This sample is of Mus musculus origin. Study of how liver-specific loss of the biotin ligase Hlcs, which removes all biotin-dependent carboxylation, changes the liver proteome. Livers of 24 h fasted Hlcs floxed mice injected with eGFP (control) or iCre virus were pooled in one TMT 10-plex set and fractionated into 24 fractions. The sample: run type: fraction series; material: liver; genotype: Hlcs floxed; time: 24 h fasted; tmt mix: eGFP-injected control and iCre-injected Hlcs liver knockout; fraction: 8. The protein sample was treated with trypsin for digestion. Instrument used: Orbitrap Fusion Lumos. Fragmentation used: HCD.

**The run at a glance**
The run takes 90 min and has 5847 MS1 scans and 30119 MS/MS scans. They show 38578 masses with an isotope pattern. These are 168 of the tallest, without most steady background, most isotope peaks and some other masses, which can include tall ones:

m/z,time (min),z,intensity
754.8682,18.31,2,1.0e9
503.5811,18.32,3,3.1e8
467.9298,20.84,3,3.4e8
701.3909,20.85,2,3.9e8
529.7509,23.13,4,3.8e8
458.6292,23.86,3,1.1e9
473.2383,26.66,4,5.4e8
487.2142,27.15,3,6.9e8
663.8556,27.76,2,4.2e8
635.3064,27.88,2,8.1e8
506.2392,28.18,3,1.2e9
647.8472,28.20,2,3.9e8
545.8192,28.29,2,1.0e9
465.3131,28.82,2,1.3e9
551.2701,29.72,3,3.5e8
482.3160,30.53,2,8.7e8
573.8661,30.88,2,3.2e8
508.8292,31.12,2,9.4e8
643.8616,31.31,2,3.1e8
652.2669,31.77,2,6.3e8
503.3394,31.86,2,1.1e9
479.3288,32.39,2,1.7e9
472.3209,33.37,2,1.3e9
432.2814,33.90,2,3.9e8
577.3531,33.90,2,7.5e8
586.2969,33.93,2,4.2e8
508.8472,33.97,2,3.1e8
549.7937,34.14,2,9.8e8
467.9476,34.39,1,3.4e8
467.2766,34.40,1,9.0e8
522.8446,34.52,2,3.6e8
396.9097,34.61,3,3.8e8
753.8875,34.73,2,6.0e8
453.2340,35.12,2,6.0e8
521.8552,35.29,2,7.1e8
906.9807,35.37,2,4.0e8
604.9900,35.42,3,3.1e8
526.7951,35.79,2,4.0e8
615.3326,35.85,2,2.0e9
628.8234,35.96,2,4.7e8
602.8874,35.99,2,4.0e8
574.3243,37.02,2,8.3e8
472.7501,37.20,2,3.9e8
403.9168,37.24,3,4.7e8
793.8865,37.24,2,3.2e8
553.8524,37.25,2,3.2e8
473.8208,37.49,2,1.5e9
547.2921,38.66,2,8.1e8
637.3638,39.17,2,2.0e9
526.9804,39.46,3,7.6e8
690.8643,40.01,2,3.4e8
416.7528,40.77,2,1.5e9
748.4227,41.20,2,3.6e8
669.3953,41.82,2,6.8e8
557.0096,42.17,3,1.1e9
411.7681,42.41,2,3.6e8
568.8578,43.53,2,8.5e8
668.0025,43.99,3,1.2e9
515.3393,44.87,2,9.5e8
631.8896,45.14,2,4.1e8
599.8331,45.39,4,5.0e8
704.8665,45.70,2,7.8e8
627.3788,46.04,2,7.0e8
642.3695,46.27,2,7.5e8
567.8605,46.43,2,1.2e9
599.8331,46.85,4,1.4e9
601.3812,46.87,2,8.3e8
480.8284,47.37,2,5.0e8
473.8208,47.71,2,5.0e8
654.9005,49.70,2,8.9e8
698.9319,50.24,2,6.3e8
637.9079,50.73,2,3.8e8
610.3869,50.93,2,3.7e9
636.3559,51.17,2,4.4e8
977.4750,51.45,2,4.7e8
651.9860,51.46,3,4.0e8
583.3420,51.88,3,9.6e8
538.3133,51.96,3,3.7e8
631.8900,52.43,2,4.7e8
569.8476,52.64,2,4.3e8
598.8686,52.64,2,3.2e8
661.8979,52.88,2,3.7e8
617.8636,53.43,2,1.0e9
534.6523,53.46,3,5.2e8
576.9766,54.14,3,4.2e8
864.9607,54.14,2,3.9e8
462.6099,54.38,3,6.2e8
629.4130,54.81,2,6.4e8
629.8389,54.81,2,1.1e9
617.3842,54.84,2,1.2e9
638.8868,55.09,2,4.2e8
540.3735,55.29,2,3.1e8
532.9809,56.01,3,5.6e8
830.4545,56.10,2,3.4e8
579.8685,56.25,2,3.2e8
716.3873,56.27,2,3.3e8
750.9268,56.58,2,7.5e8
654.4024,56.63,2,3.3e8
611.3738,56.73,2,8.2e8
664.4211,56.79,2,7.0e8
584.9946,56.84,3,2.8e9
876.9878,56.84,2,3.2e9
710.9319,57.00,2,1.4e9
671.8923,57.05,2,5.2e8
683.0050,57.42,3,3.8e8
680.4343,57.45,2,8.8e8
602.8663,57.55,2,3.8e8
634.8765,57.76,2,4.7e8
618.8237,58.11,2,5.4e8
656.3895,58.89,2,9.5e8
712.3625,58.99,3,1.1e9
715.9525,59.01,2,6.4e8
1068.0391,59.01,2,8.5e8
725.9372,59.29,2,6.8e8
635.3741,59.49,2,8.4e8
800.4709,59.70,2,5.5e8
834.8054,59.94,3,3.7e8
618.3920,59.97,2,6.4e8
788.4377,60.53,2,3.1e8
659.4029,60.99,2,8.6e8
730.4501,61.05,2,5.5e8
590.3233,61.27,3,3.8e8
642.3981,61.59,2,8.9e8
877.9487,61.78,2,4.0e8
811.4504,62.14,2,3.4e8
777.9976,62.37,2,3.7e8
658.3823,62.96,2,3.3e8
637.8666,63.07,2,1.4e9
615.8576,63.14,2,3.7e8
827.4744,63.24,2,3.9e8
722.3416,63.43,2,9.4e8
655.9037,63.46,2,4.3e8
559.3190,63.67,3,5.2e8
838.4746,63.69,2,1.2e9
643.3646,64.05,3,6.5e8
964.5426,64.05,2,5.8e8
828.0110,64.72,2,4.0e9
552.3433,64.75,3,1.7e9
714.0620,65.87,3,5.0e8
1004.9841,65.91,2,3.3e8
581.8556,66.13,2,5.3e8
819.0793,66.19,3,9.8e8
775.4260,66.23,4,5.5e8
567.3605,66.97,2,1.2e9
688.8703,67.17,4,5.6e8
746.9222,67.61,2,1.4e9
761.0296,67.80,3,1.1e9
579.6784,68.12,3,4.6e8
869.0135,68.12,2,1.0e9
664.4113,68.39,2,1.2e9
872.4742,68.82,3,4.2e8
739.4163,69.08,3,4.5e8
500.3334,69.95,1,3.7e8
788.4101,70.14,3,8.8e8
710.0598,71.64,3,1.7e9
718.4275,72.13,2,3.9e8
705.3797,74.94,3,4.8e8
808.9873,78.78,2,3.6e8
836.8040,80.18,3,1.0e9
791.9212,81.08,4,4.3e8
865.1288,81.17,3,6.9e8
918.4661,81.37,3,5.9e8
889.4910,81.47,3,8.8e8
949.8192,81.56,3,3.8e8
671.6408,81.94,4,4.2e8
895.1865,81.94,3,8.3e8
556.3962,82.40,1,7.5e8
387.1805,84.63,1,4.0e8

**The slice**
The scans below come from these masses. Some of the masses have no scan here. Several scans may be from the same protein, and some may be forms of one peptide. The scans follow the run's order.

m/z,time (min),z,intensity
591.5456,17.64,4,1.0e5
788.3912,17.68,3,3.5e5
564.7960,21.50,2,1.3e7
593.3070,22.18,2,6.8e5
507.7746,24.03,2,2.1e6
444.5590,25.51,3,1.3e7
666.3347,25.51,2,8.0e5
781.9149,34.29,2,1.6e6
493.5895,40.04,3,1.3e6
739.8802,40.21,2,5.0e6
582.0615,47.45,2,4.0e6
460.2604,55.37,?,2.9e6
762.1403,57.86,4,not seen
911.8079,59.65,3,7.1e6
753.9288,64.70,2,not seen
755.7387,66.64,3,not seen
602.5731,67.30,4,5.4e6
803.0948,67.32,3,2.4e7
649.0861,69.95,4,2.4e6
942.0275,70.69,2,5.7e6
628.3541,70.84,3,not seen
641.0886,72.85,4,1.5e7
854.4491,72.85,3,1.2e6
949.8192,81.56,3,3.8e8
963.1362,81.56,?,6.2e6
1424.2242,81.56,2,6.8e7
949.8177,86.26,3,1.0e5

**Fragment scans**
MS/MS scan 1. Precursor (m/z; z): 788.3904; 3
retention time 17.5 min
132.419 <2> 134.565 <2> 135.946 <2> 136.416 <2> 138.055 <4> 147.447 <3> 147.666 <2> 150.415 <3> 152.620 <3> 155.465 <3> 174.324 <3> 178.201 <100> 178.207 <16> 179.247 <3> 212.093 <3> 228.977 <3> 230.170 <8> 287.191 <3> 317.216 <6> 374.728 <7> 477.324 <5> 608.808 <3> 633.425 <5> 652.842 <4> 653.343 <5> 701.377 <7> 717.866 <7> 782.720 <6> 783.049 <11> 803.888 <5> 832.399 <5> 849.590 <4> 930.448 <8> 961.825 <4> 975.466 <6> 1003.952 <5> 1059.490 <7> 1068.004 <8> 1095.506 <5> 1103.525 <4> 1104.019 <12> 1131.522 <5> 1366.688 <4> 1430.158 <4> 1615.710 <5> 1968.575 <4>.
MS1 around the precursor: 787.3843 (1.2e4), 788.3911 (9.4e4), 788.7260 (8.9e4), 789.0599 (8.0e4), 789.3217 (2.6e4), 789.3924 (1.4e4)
Best hit: [+229.1629]-GGAGTQGGDEAQGQGDDRTK[+229.1629] [90%]
Peak identities: tag ion (230.170) | b1 (287.191) | y3^2+ (317.216) | y4^2+ (374.728) | y2 (477.324) | y9-NH3^2+ (608.808) | y3 (633.425) | y10^2+ (652.842) | y10^2+ 13C (653.343) | b6 (701.377) | precursor-NH3^3+ (782.720) | precursor-NH3^3+ 13C (783.049) | b9 (930.448) | b10 (1059.490) | b16 (1615.710)

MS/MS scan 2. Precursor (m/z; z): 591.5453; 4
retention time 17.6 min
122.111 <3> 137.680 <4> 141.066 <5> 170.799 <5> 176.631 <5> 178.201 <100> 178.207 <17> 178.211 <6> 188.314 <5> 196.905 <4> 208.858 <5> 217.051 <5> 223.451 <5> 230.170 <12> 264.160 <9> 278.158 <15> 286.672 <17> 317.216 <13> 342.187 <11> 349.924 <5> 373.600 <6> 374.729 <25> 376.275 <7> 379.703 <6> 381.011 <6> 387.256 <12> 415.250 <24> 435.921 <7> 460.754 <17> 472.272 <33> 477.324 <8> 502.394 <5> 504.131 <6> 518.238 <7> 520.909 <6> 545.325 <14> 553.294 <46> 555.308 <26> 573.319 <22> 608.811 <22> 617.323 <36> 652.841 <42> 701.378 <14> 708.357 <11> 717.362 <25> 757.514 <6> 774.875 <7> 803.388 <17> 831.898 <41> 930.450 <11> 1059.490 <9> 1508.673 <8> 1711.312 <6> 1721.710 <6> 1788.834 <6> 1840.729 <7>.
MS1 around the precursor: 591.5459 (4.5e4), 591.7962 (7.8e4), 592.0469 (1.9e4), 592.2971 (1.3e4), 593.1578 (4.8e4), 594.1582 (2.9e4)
The same neutral mass as scan 1, in a different charge state and at about the same time. Shared peaks include that scan's b6, b9, b10, y2, y3^2+, y4^2+ and y10^2+.
Best hit: [+229.1629]-GGAGTQGGDEAQGQGDDRTK[+229.1629] [99%]
Peak identities: tag ion (230.170) | y3^2+ (317.216) | y4^2+ (374.729) | y1 (376.275) | a3 (387.256) | b3 (415.250) | y6^2+ (460.754) | b4 (472.272) | y2 (477.324) | a5 (545.325) | y8^2+ (553.294) | b5-H2O (555.308) | b5 (573.319) | y9-NH3^2+ (608.811) | y9^2+ (617.323) | y10^2+ (652.841) | b6 (701.378) | y11-H2O^2+ (708.357) | y11^2+ (717.362) | y12^2+ (774.875) | y13^2+ (803.388) | y14^2+ (831.898) | b9 (930.450) | b10 (1059.490)

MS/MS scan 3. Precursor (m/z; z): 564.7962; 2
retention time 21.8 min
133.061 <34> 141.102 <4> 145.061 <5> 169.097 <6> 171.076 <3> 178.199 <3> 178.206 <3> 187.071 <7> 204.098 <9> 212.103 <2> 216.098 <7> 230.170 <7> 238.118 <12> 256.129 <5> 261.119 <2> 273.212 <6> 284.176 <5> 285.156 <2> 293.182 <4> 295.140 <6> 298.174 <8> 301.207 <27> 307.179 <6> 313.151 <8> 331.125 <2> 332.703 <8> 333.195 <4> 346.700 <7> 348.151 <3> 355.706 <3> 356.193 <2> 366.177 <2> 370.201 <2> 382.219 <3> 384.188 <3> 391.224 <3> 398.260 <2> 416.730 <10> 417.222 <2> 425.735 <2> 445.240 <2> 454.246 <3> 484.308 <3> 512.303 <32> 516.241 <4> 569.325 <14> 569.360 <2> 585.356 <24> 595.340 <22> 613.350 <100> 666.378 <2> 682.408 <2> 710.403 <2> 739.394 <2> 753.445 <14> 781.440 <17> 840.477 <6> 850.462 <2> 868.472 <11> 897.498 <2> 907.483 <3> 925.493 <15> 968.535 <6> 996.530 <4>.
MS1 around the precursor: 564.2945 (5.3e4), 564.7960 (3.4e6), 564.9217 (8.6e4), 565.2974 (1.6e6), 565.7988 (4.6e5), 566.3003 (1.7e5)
Best hit: [+229.1629]-APNTPASGAN [99%]
Peak identities: y1 (133.061) | int PA-CO (141.102) | int SG (145.061) | int PA (169.097) | y2-NH3 (187.071) | y2 (204.098) | int PN (212.103) | int NT (216.098) | tag ion (230.170) | int PAS-H2O (238.118) | int PAS (256.129) | y3 (261.119) | a1 (273.212) | int PNT-H2O (295.140) | b1 (301.207) | int PNT (313.151) | y4-NH3 (331.125) | y4 (348.151) | int NTPA (384.188) | b2 (398.260) | a3 (484.308) | b3 (512.303) | y6 (516.241) | a4 (585.356) | b4-H2O (595.340) | b4 (613.350) | a5 (682.408) | b5 (710.403) | a6 (753.445) | b6 (781.440) | a7 (840.477) | b7-H2O (850.462) | b7 (868.472) | a8 (897.498) | b8-H2O (907.483) | b8 (925.493) | a9 (968.535) | b9 (996.530)

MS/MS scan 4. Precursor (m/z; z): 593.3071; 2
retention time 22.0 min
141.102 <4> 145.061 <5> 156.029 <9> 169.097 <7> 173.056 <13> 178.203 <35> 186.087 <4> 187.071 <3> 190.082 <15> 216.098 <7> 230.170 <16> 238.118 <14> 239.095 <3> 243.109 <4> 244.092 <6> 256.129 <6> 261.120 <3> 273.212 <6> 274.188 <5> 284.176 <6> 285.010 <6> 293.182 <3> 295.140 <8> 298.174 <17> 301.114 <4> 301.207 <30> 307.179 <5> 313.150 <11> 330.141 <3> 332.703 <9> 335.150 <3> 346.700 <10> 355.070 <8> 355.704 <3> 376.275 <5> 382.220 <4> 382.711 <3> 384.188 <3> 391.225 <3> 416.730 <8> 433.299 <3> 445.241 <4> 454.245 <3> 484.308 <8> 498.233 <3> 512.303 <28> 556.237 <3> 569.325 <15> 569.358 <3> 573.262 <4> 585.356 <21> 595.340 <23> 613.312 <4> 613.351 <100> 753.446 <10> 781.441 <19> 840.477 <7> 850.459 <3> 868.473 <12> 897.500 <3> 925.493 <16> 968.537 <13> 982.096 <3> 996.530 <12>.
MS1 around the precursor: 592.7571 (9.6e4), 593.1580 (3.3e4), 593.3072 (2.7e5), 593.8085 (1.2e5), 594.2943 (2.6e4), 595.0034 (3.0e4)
Relative to scan 3, this peptide measures about 57.02 Da heavier. Shared peaks include scan 3's b1, b3, b4, b6, b7, b8 and b9. Moved by the same mass: that scan's y1 to 190.082 (y2 here), y2 to 261.120 (y3 here), y6 to 573.262 (y7 here).
Best hit: [+229.1629]-APNTPASGANG [99%]
Peak identities: int PA-CO (141.102) | int SG (145.061) | int PA (169.097) | y2-NH3 (173.056) | int AN (186.087) | y2 (190.082) | int NT (216.098) | tag ion (230.170) | int PAS-H2O (238.118) | y3-H2O (243.109) | y3-NH3 (244.092) | int PAS (256.129) | y3 (261.120) | a1 (273.212) | int PNT-H2O (295.140) | y4-NH3 (301.114) | b1 (301.207) | int PNT (313.150) | int SGAN (330.141) | int NTPA (384.188) | a3 (484.308) | int PASGAN (498.233) | b3 (512.303) | y7-NH3 (556.237) | y7 (573.262) | a4 (585.356) | b4-H2O (595.340) | b4 (613.351) | a6 (753.446) | b6 (781.441) | a7 (840.477) | b7-H2O (850.459) | b7 (868.473) | a8 (897.500) | b8 (925.493) | a9 (968.537) | b9 (996.530)

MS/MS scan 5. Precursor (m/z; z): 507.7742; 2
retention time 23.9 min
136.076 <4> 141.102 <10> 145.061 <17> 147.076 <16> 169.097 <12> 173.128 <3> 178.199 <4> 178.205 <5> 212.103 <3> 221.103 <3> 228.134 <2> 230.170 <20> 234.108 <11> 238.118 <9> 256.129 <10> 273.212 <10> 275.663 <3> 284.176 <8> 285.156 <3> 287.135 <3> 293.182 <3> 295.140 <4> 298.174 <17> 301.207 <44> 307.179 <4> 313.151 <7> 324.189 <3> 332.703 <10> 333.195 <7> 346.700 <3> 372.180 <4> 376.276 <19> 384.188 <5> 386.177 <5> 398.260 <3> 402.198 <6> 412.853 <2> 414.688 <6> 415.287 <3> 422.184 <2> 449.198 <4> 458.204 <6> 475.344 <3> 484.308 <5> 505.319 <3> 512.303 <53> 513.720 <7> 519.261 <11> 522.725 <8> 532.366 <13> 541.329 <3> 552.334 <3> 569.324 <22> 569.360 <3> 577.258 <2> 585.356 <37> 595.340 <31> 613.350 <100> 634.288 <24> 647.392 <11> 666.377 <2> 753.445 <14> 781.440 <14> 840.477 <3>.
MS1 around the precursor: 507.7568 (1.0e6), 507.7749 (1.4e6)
Relative to scan 3, the neutral mass is about 114.04 Da lighter. The peaks in common include scan 3's b1, b2, b3, b4 and b6. Shifted by that mass: scan 3's y3 to 147.076 (y2 here), y4 to 234.108 (y3 here), y6 to 402.198 (y5 here).
Best hit: [+229.1629]-APNTPASGA [99%]
Peak identities: int PA-CO (141.102) | int SG (145.061) | y2 (147.076) | int PA (169.097) | int PN (212.103) | tag ion (230.170) | y3 (234.108) | int PAS-H2O (238.118) | int PAS (256.129) | a1 (273.212) | y4-H2O (287.135) | int PNT-H2O (295.140) | b1 (301.207) | int PNT (313.151) | y5-H2O (384.188) | b2 (398.260) | y5 (402.198) | a3 (484.308) | b3 (512.303) | a4 (585.356) | b4-H2O (595.340) | b4 (613.350) | a6 (753.445) | b6 (781.440)

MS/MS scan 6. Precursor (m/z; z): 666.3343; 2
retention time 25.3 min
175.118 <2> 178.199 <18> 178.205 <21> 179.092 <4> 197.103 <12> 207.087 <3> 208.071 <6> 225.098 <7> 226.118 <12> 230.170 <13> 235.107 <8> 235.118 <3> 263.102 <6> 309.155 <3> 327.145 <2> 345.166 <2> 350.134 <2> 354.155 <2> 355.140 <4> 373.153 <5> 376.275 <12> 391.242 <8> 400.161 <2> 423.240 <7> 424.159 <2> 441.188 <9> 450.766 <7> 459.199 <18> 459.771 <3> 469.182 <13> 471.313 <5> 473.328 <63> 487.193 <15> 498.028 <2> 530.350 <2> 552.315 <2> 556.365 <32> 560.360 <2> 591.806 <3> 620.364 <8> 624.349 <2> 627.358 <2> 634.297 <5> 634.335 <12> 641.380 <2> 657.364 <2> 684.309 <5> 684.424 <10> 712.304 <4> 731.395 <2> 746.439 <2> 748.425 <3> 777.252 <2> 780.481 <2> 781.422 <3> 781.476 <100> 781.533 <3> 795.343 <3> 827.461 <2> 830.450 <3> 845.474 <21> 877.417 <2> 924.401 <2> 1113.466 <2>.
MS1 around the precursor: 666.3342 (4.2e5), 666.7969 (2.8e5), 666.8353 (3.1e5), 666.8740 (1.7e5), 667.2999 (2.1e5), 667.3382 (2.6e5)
Best hit: DFSHPQM[+15.9949]PK[+229.1629] [99%]
Peak identities: tag ion (230.170) | a2 (235.107) | b2 (263.102) | b3 (350.134) | int PQM[+15.9949] (373.153) | y1 (376.275) | y5-CH4SO^2+ (391.242) | y5^2+ (423.240) | a4 (459.199) | b4-H2O (469.182) | y2 (473.328) | b4 (487.193) | y3-CH4SO (556.365) | y3 (620.364) | precursor-CH4SO^2+ (634.335) | a6 (684.309) | y4-CH4SO (684.424) | b6 (712.304) | y4-NH3 (731.395) | y4 (748.425) | y5-CH4SO (781.476) | b7-CH4SO (795.343) | y5 (845.474)

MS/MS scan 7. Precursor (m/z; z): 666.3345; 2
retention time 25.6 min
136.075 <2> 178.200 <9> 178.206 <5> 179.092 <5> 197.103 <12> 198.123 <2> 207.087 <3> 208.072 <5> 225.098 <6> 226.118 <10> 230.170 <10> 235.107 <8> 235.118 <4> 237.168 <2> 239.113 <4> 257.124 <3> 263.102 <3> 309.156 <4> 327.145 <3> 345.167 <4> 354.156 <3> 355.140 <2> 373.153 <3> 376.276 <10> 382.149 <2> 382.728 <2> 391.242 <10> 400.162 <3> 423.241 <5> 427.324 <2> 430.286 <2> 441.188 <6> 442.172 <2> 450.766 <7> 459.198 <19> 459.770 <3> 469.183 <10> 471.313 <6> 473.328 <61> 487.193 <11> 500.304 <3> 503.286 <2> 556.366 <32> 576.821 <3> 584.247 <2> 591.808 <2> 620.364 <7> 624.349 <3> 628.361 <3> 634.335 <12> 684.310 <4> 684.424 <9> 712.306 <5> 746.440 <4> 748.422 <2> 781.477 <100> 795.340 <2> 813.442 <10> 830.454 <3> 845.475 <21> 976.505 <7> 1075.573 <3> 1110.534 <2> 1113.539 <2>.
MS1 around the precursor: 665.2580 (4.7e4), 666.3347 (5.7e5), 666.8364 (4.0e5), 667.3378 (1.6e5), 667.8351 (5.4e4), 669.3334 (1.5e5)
The same precursor as scan 6 and at about the same time. Recurring here: that scan's b4, b6, y1, y2, y3, y4, y5 and y5^2+.
Best hit: DFSHPQM[+15.9949]PK[+229.1629] [98%]
Peak identities: tag ion (230.170) | a2 (235.107) | b2 (263.102) | int PQM[+15.9949] (373.153) | y1 (376.276) | y5-CH4SO^2+ (391.242) | y5^2+ (423.241) | a4 (459.198) | b4-H2O (469.183) | y2 (473.328) | b4 (487.193) | y3-CH4SO (556.366) | b5 (584.247) | y3 (620.364) | precursor-CH4SO^2+ (634.335) | a6 (684.310) | y4-CH4SO (684.424) | b6 (712.306) | y4 (748.422) | y5-CH4SO (781.477) | b7-CH4SO (795.340) | y5 (845.475)

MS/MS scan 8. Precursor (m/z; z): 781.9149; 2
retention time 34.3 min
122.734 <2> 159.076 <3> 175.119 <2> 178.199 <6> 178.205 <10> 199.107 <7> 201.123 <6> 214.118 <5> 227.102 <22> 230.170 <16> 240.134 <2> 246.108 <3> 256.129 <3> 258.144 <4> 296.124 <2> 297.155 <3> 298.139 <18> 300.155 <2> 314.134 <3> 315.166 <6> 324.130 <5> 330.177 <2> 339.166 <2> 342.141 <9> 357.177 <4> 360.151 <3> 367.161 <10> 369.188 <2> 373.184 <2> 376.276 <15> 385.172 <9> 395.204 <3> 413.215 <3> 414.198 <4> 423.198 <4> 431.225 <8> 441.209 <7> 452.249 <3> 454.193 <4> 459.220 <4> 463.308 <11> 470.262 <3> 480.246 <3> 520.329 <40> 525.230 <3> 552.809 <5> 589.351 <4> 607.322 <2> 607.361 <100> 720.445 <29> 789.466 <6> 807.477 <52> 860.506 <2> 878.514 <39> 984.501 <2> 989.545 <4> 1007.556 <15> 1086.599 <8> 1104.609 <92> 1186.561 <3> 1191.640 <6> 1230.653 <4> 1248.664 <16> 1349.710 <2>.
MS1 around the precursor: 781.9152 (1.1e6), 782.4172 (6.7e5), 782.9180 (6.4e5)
Best hit: GGVTGSPEASISGSK[+229.1629] [99%]
Peak identities: int TG (159.076) | int PE-CO (199.107) | int VT (201.123) | b3 (214.118) | int PE (227.102) | tag ion (230.170) | int GVT-H2O (240.134) | int TGS (246.108) | int GVT (258.144) | int SPE-H2O (296.124) | b4-H2O (297.155) | int PEA (298.139) | int SPE (314.134) | b4 (315.166) | y1 (376.276) | int SPEA (385.172) | a6 (431.225) | b6-H2O (441.209) | b6 (459.220) | y2 (463.308) | y3 (520.329) | y9^2+ (552.809) | y4-H2O (589.351) | y4 (607.361) | y5 (720.445) | y6-H2O (789.466) | y6 (807.477) | y7-H2O (860.506) | y7 (878.514) | y8-H2O (989.545) | y8 (1007.556) | y9-H2O (1086.599) | y9 (1104.609) | y10 (1191.640) | y11-H2O (1230.653) | y11 (1248.664) | y12 (1349.710)

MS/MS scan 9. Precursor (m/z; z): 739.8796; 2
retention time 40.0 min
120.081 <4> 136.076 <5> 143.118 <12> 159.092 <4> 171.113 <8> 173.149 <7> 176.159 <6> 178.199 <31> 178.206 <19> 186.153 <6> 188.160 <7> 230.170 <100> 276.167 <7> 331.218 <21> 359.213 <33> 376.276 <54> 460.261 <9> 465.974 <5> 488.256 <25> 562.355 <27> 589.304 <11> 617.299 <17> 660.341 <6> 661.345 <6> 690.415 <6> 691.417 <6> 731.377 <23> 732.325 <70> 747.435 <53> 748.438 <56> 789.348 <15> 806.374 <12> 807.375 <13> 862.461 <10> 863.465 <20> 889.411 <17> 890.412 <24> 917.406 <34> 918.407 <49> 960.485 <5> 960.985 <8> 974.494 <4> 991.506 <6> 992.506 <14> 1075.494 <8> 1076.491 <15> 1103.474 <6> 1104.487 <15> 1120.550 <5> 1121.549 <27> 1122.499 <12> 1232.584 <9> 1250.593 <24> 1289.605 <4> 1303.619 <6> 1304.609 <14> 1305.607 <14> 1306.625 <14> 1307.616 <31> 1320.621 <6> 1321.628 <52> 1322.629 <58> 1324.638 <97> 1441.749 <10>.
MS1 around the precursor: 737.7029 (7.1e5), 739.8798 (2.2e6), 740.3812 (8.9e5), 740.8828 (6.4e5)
Best hit: [+229.1629]-EEEDGQWK[+229.1629] [99%]
Peak identities: immonium W (159.092) | tag ion (230.170) | a1 (331.218) | b1 (359.213) | y1 (376.276) | a2 (460.261) | b2 (488.256) | y2 (562.355) | a3 (589.304) | b3 (617.299) | y3 (690.415) | b4 (732.325) | y4 (747.435) | b5 (789.348) | y5 (862.461) | a6 (889.411) | b6 (917.406) | y6 (991.506) | y7 (1120.550)

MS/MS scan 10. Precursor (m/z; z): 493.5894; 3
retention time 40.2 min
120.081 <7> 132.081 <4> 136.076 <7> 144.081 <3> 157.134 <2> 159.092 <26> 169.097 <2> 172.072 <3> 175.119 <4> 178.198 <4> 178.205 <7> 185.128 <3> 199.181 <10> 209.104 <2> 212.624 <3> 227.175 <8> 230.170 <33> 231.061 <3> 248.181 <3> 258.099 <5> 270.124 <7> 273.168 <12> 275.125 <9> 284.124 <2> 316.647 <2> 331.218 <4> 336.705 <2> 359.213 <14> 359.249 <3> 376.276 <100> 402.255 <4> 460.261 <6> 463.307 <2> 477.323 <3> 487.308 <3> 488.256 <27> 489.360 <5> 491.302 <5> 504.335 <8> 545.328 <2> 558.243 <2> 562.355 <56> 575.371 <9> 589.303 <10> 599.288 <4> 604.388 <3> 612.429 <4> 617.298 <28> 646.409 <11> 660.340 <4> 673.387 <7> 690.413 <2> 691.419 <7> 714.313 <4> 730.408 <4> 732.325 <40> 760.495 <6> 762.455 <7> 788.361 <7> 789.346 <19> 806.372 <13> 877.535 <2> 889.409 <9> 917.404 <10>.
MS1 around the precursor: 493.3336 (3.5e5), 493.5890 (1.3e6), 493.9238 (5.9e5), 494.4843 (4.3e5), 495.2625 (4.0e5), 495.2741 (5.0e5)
Same neutral mass as scan 9, at another charge and at about the same time. Shared peaks include scan 9's b2, b3, b4, b5, b6, y1, y2 and y3.
Best hit: [+229.1629]-EEEDGQWK[+229.1629] [99%]
Peak identities: immonium W (159.092) | tag ion (230.170) | y2-NH3^2+ (273.168) | a1 (331.218) | b1 (359.213) | y1-NH3 (359.249) | y1 (376.276) | a2 (460.261) | b2 (488.256) | y2-NH3 (545.328) | y2 (562.355) | a3 (589.303) | b3-H2O (599.288) | b3 (617.298) | y3-NH3 (673.387) | y3 (690.413) | b4-H2O (714.313) | y4-NH3 (730.408) | b4 (732.325) | b5 (789.346) | a6 (889.409) | b6 (917.404)

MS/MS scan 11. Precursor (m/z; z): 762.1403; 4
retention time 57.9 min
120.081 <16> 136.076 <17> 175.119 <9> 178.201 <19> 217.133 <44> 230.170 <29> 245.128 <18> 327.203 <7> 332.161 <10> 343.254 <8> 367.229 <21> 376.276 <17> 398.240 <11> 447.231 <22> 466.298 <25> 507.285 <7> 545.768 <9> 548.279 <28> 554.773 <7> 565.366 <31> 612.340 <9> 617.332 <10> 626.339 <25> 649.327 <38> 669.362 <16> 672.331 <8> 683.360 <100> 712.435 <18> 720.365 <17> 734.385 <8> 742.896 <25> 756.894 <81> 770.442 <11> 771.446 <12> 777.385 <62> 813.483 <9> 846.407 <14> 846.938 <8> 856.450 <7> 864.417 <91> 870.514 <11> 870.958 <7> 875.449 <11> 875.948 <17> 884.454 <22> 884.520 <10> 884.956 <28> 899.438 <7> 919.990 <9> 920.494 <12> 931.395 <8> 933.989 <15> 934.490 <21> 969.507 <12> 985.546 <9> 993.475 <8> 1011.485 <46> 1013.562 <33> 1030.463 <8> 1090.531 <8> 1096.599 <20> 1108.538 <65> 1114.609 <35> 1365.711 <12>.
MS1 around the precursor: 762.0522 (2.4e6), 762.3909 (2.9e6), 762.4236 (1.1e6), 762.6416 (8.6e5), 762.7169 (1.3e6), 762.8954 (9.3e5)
Best hit: [+229.1629]-HVVFTAETHNFPTGVAPFSGATTGTGGR [99%]
Peak identities: immonium F (120.081) | y1 (175.119) | int FP-CO (217.133) | tag ion (230.170) | int FP (245.128) | int PFS (332.161) | b1 (367.229) | b5-H2O^2+ (398.240) | y5 (447.231) | b2 (466.298) | b7^2+ (507.285) | y12-H2O^2+ (545.768) | y6 (548.279) | y12^2+ (554.773) | b3 (565.366) | b9-H2O^2+ (617.332) | b9^2+ (626.339) | y7 (649.327) | b10^2+ (683.360) | b4 (712.435) | y8 (720.365) | b11^2+ (756.894) | y9 (777.385) | b5 (813.483) | y10-H2O (846.407) | b13-H2O^2+ (846.938) | y10 (864.417) | b14-H2O^2+ (875.449) | b14-NH3^2+ (875.948) | b14^2+ (884.454) | b6 (884.520) | b14^2+ 13C (884.956) | b15^2+ (933.989) | b15^2+ 13C (934.490) | b16^2+ (969.507) | y11-H2O (993.475) | y11 (1011.485) | b7 (1013.562) | y12-H2O (1090.531) | b8-H2O (1096.599) | y12 (1108.538) | b8 (1114.609) | b10 (1365.711)

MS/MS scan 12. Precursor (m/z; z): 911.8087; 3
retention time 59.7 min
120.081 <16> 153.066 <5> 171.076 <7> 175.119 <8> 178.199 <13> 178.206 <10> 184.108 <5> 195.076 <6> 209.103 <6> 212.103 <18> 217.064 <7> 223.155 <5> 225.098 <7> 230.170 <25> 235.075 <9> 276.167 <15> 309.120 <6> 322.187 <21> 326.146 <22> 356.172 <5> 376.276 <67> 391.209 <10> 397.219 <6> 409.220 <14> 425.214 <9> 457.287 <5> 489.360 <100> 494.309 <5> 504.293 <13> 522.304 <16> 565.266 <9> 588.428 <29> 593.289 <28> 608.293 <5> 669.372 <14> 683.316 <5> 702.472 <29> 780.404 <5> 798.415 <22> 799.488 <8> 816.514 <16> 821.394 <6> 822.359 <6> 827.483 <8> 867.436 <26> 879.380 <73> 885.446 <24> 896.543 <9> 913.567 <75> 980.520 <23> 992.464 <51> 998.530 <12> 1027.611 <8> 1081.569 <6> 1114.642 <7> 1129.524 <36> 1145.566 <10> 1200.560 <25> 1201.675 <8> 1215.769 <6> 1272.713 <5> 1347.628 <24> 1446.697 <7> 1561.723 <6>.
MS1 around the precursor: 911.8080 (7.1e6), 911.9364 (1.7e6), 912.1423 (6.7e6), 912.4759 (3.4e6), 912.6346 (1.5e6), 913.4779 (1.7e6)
Best hit: LAHSLFESIM[+15.9949]STQASSNPNNVLK[+229.1629] [99%]
Peak identities: immonium F (120.081) | int NP-CO (184.108) | int AH (209.103) | int NP (212.103) | int M[+15.9949]S-H2O (217.064) | int HS (225.098) | tag ion (230.170) | int M[+15.9949]S (235.075) | b3 (322.187) | int NPN (326.146) | y1 (376.276) | b4-H2O (391.209) | b4 (409.220) | int PNNV (425.214) | y6^2+ (457.287) | y2 (489.360) | a5 (494.309) | b5-H2O (504.293) | b5 (522.304) | y3 (588.428) | b6 (669.372) | y4 (702.472) | b7-H2O (780.404) | b7 (798.415) | y5-NH3 (799.488) | y5 (816.514) | b8-H2O (867.436) | b8 (885.446) | y6-NH3 (896.543) | y6 (913.567) | b9-H2O (980.520) | b9 (998.530) | y7 (1027.611) | b10-CH4SO (1081.569) | y8 (1114.642) | b10 (1145.566) | y9 (1201.675) | y10 (1272.713)

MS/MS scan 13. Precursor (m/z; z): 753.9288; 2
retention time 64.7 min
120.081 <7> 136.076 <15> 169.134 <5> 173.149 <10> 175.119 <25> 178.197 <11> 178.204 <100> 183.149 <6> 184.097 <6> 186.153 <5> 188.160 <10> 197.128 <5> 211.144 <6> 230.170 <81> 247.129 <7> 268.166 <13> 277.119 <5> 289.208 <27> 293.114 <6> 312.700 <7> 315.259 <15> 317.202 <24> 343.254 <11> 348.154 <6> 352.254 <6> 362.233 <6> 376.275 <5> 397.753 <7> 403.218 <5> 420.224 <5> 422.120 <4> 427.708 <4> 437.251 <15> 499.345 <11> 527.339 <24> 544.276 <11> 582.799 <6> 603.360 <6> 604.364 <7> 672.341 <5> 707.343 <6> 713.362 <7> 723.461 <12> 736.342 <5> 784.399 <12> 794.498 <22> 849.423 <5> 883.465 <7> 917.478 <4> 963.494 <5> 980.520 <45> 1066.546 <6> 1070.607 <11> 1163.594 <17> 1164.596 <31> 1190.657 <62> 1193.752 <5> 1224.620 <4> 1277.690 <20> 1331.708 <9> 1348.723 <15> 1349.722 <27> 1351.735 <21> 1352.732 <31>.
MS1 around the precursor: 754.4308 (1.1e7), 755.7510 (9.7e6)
Best hit: [+229.1629]-SPLPVAFEYVR [99%]
Peak identities: immonium F (120.081) | immonium Y (136.076) | y1 (175.119) | tag ion (230.170) | int PVA (268.166) | a1 (289.208) | b1 (317.202) | int AFE (348.154) | y3-NH3 (420.224) | y3 (437.251) | a3 (499.345) | b3 (527.339) | int PVAFE (544.276) | int PVAFEY (707.343) | y5 (713.362) | b5 (723.461) | y6 (784.399) | b6 (794.498) | y7 (883.465) | y8-NH3 (963.494) | y8 (980.520) | b8 (1070.607) | y10 (1190.657)

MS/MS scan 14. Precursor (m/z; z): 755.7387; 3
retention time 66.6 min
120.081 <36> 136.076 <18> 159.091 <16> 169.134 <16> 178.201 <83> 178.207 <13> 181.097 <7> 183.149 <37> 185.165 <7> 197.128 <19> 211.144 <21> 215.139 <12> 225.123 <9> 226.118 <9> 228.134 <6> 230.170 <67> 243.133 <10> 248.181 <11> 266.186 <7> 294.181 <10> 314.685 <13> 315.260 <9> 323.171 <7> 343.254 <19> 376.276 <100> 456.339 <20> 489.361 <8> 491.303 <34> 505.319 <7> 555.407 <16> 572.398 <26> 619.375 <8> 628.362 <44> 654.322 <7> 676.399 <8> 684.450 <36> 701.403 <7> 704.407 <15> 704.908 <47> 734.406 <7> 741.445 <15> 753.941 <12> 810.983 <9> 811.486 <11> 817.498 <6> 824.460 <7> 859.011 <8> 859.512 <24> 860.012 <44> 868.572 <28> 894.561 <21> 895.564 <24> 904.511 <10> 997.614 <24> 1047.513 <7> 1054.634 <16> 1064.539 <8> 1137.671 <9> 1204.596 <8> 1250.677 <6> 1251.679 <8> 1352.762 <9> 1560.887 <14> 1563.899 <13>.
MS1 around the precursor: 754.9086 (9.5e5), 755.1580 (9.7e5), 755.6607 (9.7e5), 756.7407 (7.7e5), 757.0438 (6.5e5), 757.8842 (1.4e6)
Best hit: [+229.1629]-IIVEAIEGM[+15.9949]C[+57.0215]YLHDK[+229.1629] [99%]
Peak identities: immonium Y (136.076) | tag ion (230.170) | y3^2+ (314.685) | a1 (315.260) | b1 (343.254) | y1 (376.276) | b2 (456.339) | y2 (491.303) | b3 (555.407) | y3 (628.362) | b4 (684.450) | precursor-CH4SO^3+ (734.406) | y4 (741.445) | b6 (868.572) | y5 (904.511) | b7 (997.614) | y6-NH3 (1047.513) | b8 (1054.634) | y6 (1064.539) | b9-CH4SO (1137.671) | y8-CH4SO (1204.596)

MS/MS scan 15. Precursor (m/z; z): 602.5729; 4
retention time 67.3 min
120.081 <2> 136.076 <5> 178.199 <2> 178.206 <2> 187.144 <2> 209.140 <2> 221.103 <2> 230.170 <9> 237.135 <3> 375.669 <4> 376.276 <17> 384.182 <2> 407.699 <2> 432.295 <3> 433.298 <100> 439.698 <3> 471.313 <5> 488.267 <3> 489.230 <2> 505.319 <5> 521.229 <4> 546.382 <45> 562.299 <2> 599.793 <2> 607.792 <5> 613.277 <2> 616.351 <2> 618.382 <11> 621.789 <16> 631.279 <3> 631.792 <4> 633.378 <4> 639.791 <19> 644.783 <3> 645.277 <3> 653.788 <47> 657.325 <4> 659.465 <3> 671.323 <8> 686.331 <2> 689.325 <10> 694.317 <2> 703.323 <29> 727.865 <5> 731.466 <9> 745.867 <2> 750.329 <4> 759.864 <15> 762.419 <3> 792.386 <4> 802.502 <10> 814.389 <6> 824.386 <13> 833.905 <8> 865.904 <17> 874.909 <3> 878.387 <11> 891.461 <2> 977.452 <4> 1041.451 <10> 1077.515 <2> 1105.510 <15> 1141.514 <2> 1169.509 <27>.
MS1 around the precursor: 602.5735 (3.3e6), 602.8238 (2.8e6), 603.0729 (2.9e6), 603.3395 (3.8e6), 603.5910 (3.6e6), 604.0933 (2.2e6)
Best hit: [+229.1629]-GSNDM[+15.9949]QYQHVIETLIGK[+229.1629] [99%]
Peak identities: immonium Y (136.076) | int HV-CO (209.140) | tag ion (230.170) | int HV (237.135) | y1 (376.276) | y2 (433.298) | b3 (488.267) | y3 (546.382) | b9-H2O^2+ (644.783) | b9-NH3^2+ (645.277) | b9^2+ (653.788) | y4 (659.465) | b5-CH4SO (686.331) | b10-H2O^2+ (694.317) | b10^2+ (703.323) | b5 (750.329) | b11^2+ (759.864) | b6-CH4SO (814.389) | b12^2+ (824.386) | b13-H2O^2+ (865.904) | b13^2+ (874.909) | b6 (878.387) | b7-CH4SO (977.452) | b7 (1041.451) | b8-CH4SO (1105.510) | a8 (1141.514) | b8 (1169.509)

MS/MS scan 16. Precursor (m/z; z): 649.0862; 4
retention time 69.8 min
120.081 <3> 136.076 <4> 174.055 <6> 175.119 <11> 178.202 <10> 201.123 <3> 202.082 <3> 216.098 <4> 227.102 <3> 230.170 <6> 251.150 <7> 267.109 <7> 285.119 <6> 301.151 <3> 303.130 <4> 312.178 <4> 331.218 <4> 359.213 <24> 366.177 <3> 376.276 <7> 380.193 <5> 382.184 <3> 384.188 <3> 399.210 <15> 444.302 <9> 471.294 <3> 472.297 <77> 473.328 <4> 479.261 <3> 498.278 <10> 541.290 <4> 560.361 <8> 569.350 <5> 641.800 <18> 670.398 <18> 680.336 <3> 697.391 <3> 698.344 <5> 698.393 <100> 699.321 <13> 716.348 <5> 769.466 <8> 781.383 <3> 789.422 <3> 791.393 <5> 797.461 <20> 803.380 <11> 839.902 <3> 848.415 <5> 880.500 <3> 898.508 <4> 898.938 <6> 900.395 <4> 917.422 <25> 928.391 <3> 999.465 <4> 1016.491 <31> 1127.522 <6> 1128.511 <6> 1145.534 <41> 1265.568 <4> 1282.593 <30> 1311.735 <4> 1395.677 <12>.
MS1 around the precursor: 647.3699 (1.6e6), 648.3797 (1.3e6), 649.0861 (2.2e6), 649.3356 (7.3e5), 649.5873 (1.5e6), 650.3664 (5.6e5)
Best hit: [+229.1629]-ELPEVTNSVLHEVNSW[+31.9898]VSHR [90%]
Peak identities: y1 (175.119) | int VT (201.123) | int NS (202.082) | int TN (216.098) | int PE (227.102) | tag ion (230.170) | int LH (251.150) | int HE (267.109) | int TNS-H2O (285.119) | int NSV (301.151) | int TNS (303.130) | y2 (312.178) | a1 (331.218) | b1 (359.213) | int HEV (366.177) | int LHE (380.193) | y3-NH3 (382.184) | y3 (399.210) | a2 (444.302) | b2 (472.297) | int VLHE (479.261) | y4 (498.278) | b3 (569.350) | y10^2+ (641.800) | a4 (670.398) | y11^2+ (698.344) | b4 (698.393) | y5-NH3 (699.321) | y5 (716.348) | a5 (769.466) | b12^2+ (789.422) | y13^2+ (791.393) | b5 (797.461) | y6 (803.380) | y14-NH3^2+ (839.902) | y14^2+ (848.415) | b6-H2O (880.500) | b6 (898.508) | y15^2+ (898.938) | y7-NH3 (900.395) | y7 (917.422) | y8-NH3 (999.465) | y8 (1016.491) | y9-H2O (1127.522) | y9-NH3 (1128.511) | y9 (1145.534) | y10-NH3 (1265.568) | y10 (1282.593) | b10 (1311.735) | y11 (1395.677)

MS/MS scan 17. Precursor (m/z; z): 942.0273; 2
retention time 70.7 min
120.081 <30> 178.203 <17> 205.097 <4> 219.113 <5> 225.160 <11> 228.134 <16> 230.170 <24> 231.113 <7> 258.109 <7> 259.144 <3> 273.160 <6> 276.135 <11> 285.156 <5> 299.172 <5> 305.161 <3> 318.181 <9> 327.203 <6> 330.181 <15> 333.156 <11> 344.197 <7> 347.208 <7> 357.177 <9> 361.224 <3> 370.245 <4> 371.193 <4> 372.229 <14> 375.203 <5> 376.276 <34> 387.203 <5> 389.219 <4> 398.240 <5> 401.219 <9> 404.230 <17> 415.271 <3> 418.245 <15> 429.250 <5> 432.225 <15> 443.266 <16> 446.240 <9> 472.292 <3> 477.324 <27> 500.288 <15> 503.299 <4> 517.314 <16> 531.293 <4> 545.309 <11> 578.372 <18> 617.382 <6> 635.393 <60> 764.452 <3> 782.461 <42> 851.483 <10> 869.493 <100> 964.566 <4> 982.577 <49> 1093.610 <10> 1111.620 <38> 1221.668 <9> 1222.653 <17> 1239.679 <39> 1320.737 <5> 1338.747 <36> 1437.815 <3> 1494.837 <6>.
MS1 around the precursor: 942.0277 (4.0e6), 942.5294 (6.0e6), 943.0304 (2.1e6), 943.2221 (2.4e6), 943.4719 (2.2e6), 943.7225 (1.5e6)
Best hit: LGFAGVVQEISFGTTK[+229.1629] [99%]
Peak identities: immonium F (120.081) | int GF (205.097) | int FA (219.113) | int VQ (228.134) | tag ion (230.170) | int QE (258.109) | int GFA (276.135) | b3 (318.181) | int VVQ (327.203) | int GFAG (333.156) | int VQE (357.177) | a4 (361.224) | int QEI (371.193) | int FAGV (375.203) | y1 (376.276) | b4 (389.219) | a5 (418.245) | b5 (446.240) | y2 (477.324) | a6 (517.314) | b6 (545.309) | y3 (578.372) | y4-H2O (617.382) | y4 (635.393) | y5-H2O (764.452) | y5 (782.461) | y6-H2O (851.483) | y6 (869.493) | y7-H2O (964.566) | y7 (982.577) | y8-H2O (1093.610) | y8 (1111.620) | y9-H2O (1221.668) | y9-NH3 (1222.653) | y9 (1239.679) | y10-H2O (1320.737) | y10 (1338.747) | y11 (1437.815) | y12 (1494.837)

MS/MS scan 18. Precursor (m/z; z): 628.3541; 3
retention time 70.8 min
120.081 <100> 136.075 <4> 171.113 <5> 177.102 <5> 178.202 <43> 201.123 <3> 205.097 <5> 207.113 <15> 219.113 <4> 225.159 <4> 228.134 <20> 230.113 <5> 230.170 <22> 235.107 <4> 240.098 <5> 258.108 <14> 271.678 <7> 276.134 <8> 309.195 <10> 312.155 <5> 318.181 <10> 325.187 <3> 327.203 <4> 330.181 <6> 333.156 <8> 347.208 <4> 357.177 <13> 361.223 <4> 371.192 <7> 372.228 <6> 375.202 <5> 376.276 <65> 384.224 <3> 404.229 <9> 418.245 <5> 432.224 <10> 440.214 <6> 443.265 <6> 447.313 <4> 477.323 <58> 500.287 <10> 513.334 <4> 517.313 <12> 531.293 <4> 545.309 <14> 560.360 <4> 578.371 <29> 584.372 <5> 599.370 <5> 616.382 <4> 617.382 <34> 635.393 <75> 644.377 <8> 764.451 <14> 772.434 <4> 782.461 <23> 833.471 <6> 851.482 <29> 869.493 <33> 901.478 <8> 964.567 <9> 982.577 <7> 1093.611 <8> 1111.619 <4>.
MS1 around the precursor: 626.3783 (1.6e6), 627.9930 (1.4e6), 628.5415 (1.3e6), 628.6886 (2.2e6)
Same neutral mass as scan 17, in a different charge state and at about the same time. The peaks in common include that scan's y1, y2, y3, y4, y5, y6, y7 and y8.
Best hit: LGFAGVVQEISFGTTK[+229.1629] [99%]
Peak identities: immonium F (120.081) | b2 (171.113) | int GF-CO (177.102) | int IS (201.123) | int GF (205.097) | int SF-CO (207.113) | int FA (219.113) | int VQ (228.134) | int QE-CO (230.113) | tag ion (230.170) | int SF (235.107) | int QE-H2O (240.098) | int QE (258.108) | int GFA (276.134) | y4-H2O^2+ (309.195) | b3 (318.181) | int VVQ (327.203) | int GFAG (333.156) | int VQE (357.177) | int QEI (371.192) | int FAGV (375.202) | y1 (376.276) | int GVVQ (384.224) | y2 (477.323) | a6 (517.313) | b6 (545.309) | y3-H2O (560.360) | y3 (578.371) | a7 (616.382) | y4-H2O (617.382) | y4 (635.393) | b7 (644.377) | y5-H2O (764.451) | b8 (772.434) | y5 (782.461) | y6-H2O (851.482) | y6 (869.493) | b9 (901.478) | y7-H2O (964.567) | y7 (982.577) | y8-H2O (1093.611) | y8 (1111.619)

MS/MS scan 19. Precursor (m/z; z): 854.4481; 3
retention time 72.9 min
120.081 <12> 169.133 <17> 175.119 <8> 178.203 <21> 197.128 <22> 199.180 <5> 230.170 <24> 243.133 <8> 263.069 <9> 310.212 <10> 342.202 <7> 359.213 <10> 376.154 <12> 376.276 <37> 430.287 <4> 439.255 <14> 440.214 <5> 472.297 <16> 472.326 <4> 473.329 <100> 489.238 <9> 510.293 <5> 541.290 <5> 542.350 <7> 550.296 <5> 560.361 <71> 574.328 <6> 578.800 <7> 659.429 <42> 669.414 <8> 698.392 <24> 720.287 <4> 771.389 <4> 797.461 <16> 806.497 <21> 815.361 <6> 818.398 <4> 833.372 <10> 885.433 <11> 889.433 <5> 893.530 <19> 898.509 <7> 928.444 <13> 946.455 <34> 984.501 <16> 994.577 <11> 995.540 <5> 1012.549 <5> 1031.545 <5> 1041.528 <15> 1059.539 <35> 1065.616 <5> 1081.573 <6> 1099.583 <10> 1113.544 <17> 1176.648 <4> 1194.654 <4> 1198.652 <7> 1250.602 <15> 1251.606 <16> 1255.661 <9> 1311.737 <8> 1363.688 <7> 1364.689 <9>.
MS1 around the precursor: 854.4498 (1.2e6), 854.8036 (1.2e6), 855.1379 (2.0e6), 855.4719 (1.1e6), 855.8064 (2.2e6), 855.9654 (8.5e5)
Against scan 16, the neutral mass is about 31.99 Da lighter. The peaks in common include scan 16's b1, b2, b4, b5, b6, b10 and y1. Shifted by that mass: that scan's y6 to 771.389, y7 to 885.433, y8 to 984.501, y9 to 1113.544, y10 to 1250.602.
Best hit: [+229.1629]-ELPEVTNSVLHEVNSWVSHR [99%]
Peak identities: y1 (175.119) | tag ion (230.170) | b1 (359.213) | int LPEV (439.255) | b2 (472.297) | b4 (698.392) | y6 (771.389) | b5 (797.461) | y7 (885.433) | b6 (898.509) | y8 (984.501) | b7 (1012.549) | b8-H2O (1081.573) | b8 (1099.583) | y9 (1113.544) | b9 (1198.652) | y10 (1250.602) | y10 13C (1251.606) | b10 (1311.737) | y11 (1363.688) | y11 13C (1364.689)

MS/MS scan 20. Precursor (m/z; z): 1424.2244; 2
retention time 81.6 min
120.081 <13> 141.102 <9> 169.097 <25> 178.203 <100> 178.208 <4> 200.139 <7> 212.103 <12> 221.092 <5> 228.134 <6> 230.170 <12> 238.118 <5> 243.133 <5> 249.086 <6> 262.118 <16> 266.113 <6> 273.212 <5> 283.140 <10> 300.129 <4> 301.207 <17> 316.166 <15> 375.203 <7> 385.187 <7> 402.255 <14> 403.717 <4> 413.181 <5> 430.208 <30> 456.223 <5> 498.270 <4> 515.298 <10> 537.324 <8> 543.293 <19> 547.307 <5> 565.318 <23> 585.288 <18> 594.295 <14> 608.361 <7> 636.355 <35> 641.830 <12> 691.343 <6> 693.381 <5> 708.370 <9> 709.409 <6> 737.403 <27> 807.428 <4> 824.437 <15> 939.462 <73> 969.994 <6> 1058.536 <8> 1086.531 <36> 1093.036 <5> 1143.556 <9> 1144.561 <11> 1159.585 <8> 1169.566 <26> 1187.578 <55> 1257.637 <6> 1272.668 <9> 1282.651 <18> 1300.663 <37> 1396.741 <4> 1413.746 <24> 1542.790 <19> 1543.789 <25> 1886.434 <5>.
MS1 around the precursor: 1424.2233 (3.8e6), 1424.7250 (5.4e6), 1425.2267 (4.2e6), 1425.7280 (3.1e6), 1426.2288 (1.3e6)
Best hit: [+229.1629]-ATYATSDFTLLELNNAANPAFNLF [99%]
Peak identities: immonium F (120.081) | int PA-CO (141.102) | int PA (169.097) | int LN-CO (200.139) | int NP (212.103) | int LN (228.134) | tag ion (230.170) | int LE (243.133) | int FN (262.118) | a1 (273.212) | int ANP (283.140) | int NNA (300.129) | b1 (301.207) | int PAF (316.166) | y3-H2O (375.203) | b2 (402.255) | int NPAF (430.208) | a3 (537.324) | int PAFNL (543.293) | b3-H2O (547.307) | b3 (565.318) | y5-NH3 (594.295) | a4 (608.361) | b4 (636.355) | y6-NH3 (691.343) | y6 (708.370) | a5 (709.409) | b5 (737.403) | b6 (824.437) | b7 (939.462) | a8 (1058.536) | b8 (1086.531) | a9 (1159.585) | b9-H2O (1169.566) | b9 (1187.578) | a10 (1272.668) | b10-H2O (1282.651) | b10 (1300.663) | b11 (1413.746) | b12 (1542.790) | b12 13C (1543.789)

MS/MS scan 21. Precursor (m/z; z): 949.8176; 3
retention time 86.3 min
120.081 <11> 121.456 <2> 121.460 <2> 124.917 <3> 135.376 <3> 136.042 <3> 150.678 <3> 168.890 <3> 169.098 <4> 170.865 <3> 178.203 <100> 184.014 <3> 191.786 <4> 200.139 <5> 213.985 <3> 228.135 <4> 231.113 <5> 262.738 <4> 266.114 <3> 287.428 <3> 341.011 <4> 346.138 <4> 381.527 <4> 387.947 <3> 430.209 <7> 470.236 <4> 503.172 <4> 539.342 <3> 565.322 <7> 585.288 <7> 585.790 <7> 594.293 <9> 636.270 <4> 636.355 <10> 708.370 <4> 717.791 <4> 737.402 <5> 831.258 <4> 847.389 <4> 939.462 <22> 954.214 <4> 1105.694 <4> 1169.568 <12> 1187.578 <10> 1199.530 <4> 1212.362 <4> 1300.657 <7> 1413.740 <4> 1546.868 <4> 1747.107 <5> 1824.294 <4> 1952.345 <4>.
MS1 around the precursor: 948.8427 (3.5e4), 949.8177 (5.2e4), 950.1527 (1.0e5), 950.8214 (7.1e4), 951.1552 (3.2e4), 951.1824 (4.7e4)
The same neutral mass as scan 20, in a different charge state, but 5 min later. The peaks in common include that scan's b3, b4, b5, b7, b9, b10, b11 and y6.
Best hit: [+229.1629]-ATYATSDFTLLELNNAANPAFNLF [90%]
Peak identities: immonium F (120.081) | int NPAF (430.209) | b3 (565.322) | y5-NH3 (594.293) | b4 (636.355) | y6 (708.370) | b5 (737.402) | b7 (939.462) | b9-H2O (1169.568) | b9 (1187.578) | b10 (1300.657) | b11 (1413.740)

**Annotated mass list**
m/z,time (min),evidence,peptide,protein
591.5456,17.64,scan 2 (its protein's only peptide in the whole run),[+229.1629]-GGAGTQGGDEAQGQGDDRTK[+229.1629],Trim56 (rests on one peptide)
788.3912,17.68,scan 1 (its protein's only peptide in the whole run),[+229.1629]-GGAGTQGGDEAQGQGDDRTK[+229.1629],Trim56 (rests on one peptide)
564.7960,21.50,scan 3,[+229.1629]-APNTPASGAN,"Protease 1 (P15636) of Achromobacter lyticus, a contaminant"
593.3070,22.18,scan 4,[+229.1629]-APNTPASGANG,"Protease 1 (P15636) of Achromobacter lyticus, a contaminant"
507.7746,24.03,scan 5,[+229.1629]-APNTPASGA,"Protease 1 (P15636) of Achromobacter lyticus, a contaminant"
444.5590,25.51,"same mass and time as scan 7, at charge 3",DFSHPQM[+15.9949]PK[+229.1629],Cct5
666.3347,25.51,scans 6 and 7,DFSHPQM[+15.9949]PK[+229.1629],Cct5
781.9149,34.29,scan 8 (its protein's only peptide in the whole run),GGVTGSPEASISGSK[+229.1629],Ahnak (rests on one peptide)
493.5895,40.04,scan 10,[+229.1629]-EEEDGQWK[+229.1629],Sec13
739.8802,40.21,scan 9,[+229.1629]-EEEDGQWK[+229.1629],Sec13
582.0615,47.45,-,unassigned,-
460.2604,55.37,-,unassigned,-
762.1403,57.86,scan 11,[+229.1629]-HVVFTAETHNFPTGVAPFSGATTGTGGR,Pfas
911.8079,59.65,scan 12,LAHSLFESIM[+15.9949]STQASSNPNNVLK[+229.1629],Pfas
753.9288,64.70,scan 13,[+229.1629]-SPLPVAFEYVR,Slc7a2
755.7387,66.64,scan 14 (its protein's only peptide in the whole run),[+229.1629]-IIVEAIEGM[+15.9949]C[+57.0215]YLHDK[+229.1629],Ripk1 (rests on one peptide)
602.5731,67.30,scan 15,[+229.1629]-GSNDM[+15.9949]QYQHVIETLIGK[+229.1629],Cct5
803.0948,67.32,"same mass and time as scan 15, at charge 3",[+229.1629]-GSNDM[+15.9949]QYQHVIETLIGK[+229.1629],Cct5
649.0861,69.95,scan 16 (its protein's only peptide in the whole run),[+229.1629]-ELPEVTNSVLHEVNSW[+31.9898]VSHR,Mgll (rests on one peptide)
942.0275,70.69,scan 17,LGFAGVVQEISFGTTK[+229.1629],Cct5
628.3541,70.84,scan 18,LGFAGVVQEISFGTTK[+229.1629],Cct5
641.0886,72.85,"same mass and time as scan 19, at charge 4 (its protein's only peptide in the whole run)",[+229.1629]-ELPEVTNSVLHEVNSWVSHR,Mgll (rests on one peptide)
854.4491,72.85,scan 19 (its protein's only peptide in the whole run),[+229.1629]-ELPEVTNSVLHEVNSWVSHR,Mgll (rests on one peptide)
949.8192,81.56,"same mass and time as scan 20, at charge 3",[+229.1629]-ATYATSDFTLLELNNAANPAFNLF,"Protease 1 (P15636) of Achromobacter lyticus, a contaminant"
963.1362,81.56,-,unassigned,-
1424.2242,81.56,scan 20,[+229.1629]-ATYATSDFTLLELNNAANPAFNLF,"Protease 1 (P15636) of Achromobacter lyticus, a contaminant"
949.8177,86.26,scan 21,[+229.1629]-ATYATSDFTLLELNNAANPAFNLF,"Protease 1 (P15636) of Achromobacter lyticus, a contaminant"

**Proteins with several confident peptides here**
- Scans 3, 4, 5, 20 and 21: 4 peptides of Protease 1 (P15636, Achromobacter lyticus), a common contaminant. These scans cover residues 287-297 and 312-335 of its 653 residues.
- Scans 6, 7, 15, 17 and 18: 3 peptides of T-complex protein 1 subunit epsilon (Cct5, P80316). These scans cover residues 233-241, 353-368 and 497-513 of its 541 residues.
- Scans 11 and 12: 2 peptides of Phosphoribosylformylglycinamidine synthase (Pfas, Q5SUR0). These scans cover residues 246-268 and 303-330 of its 1337 residues.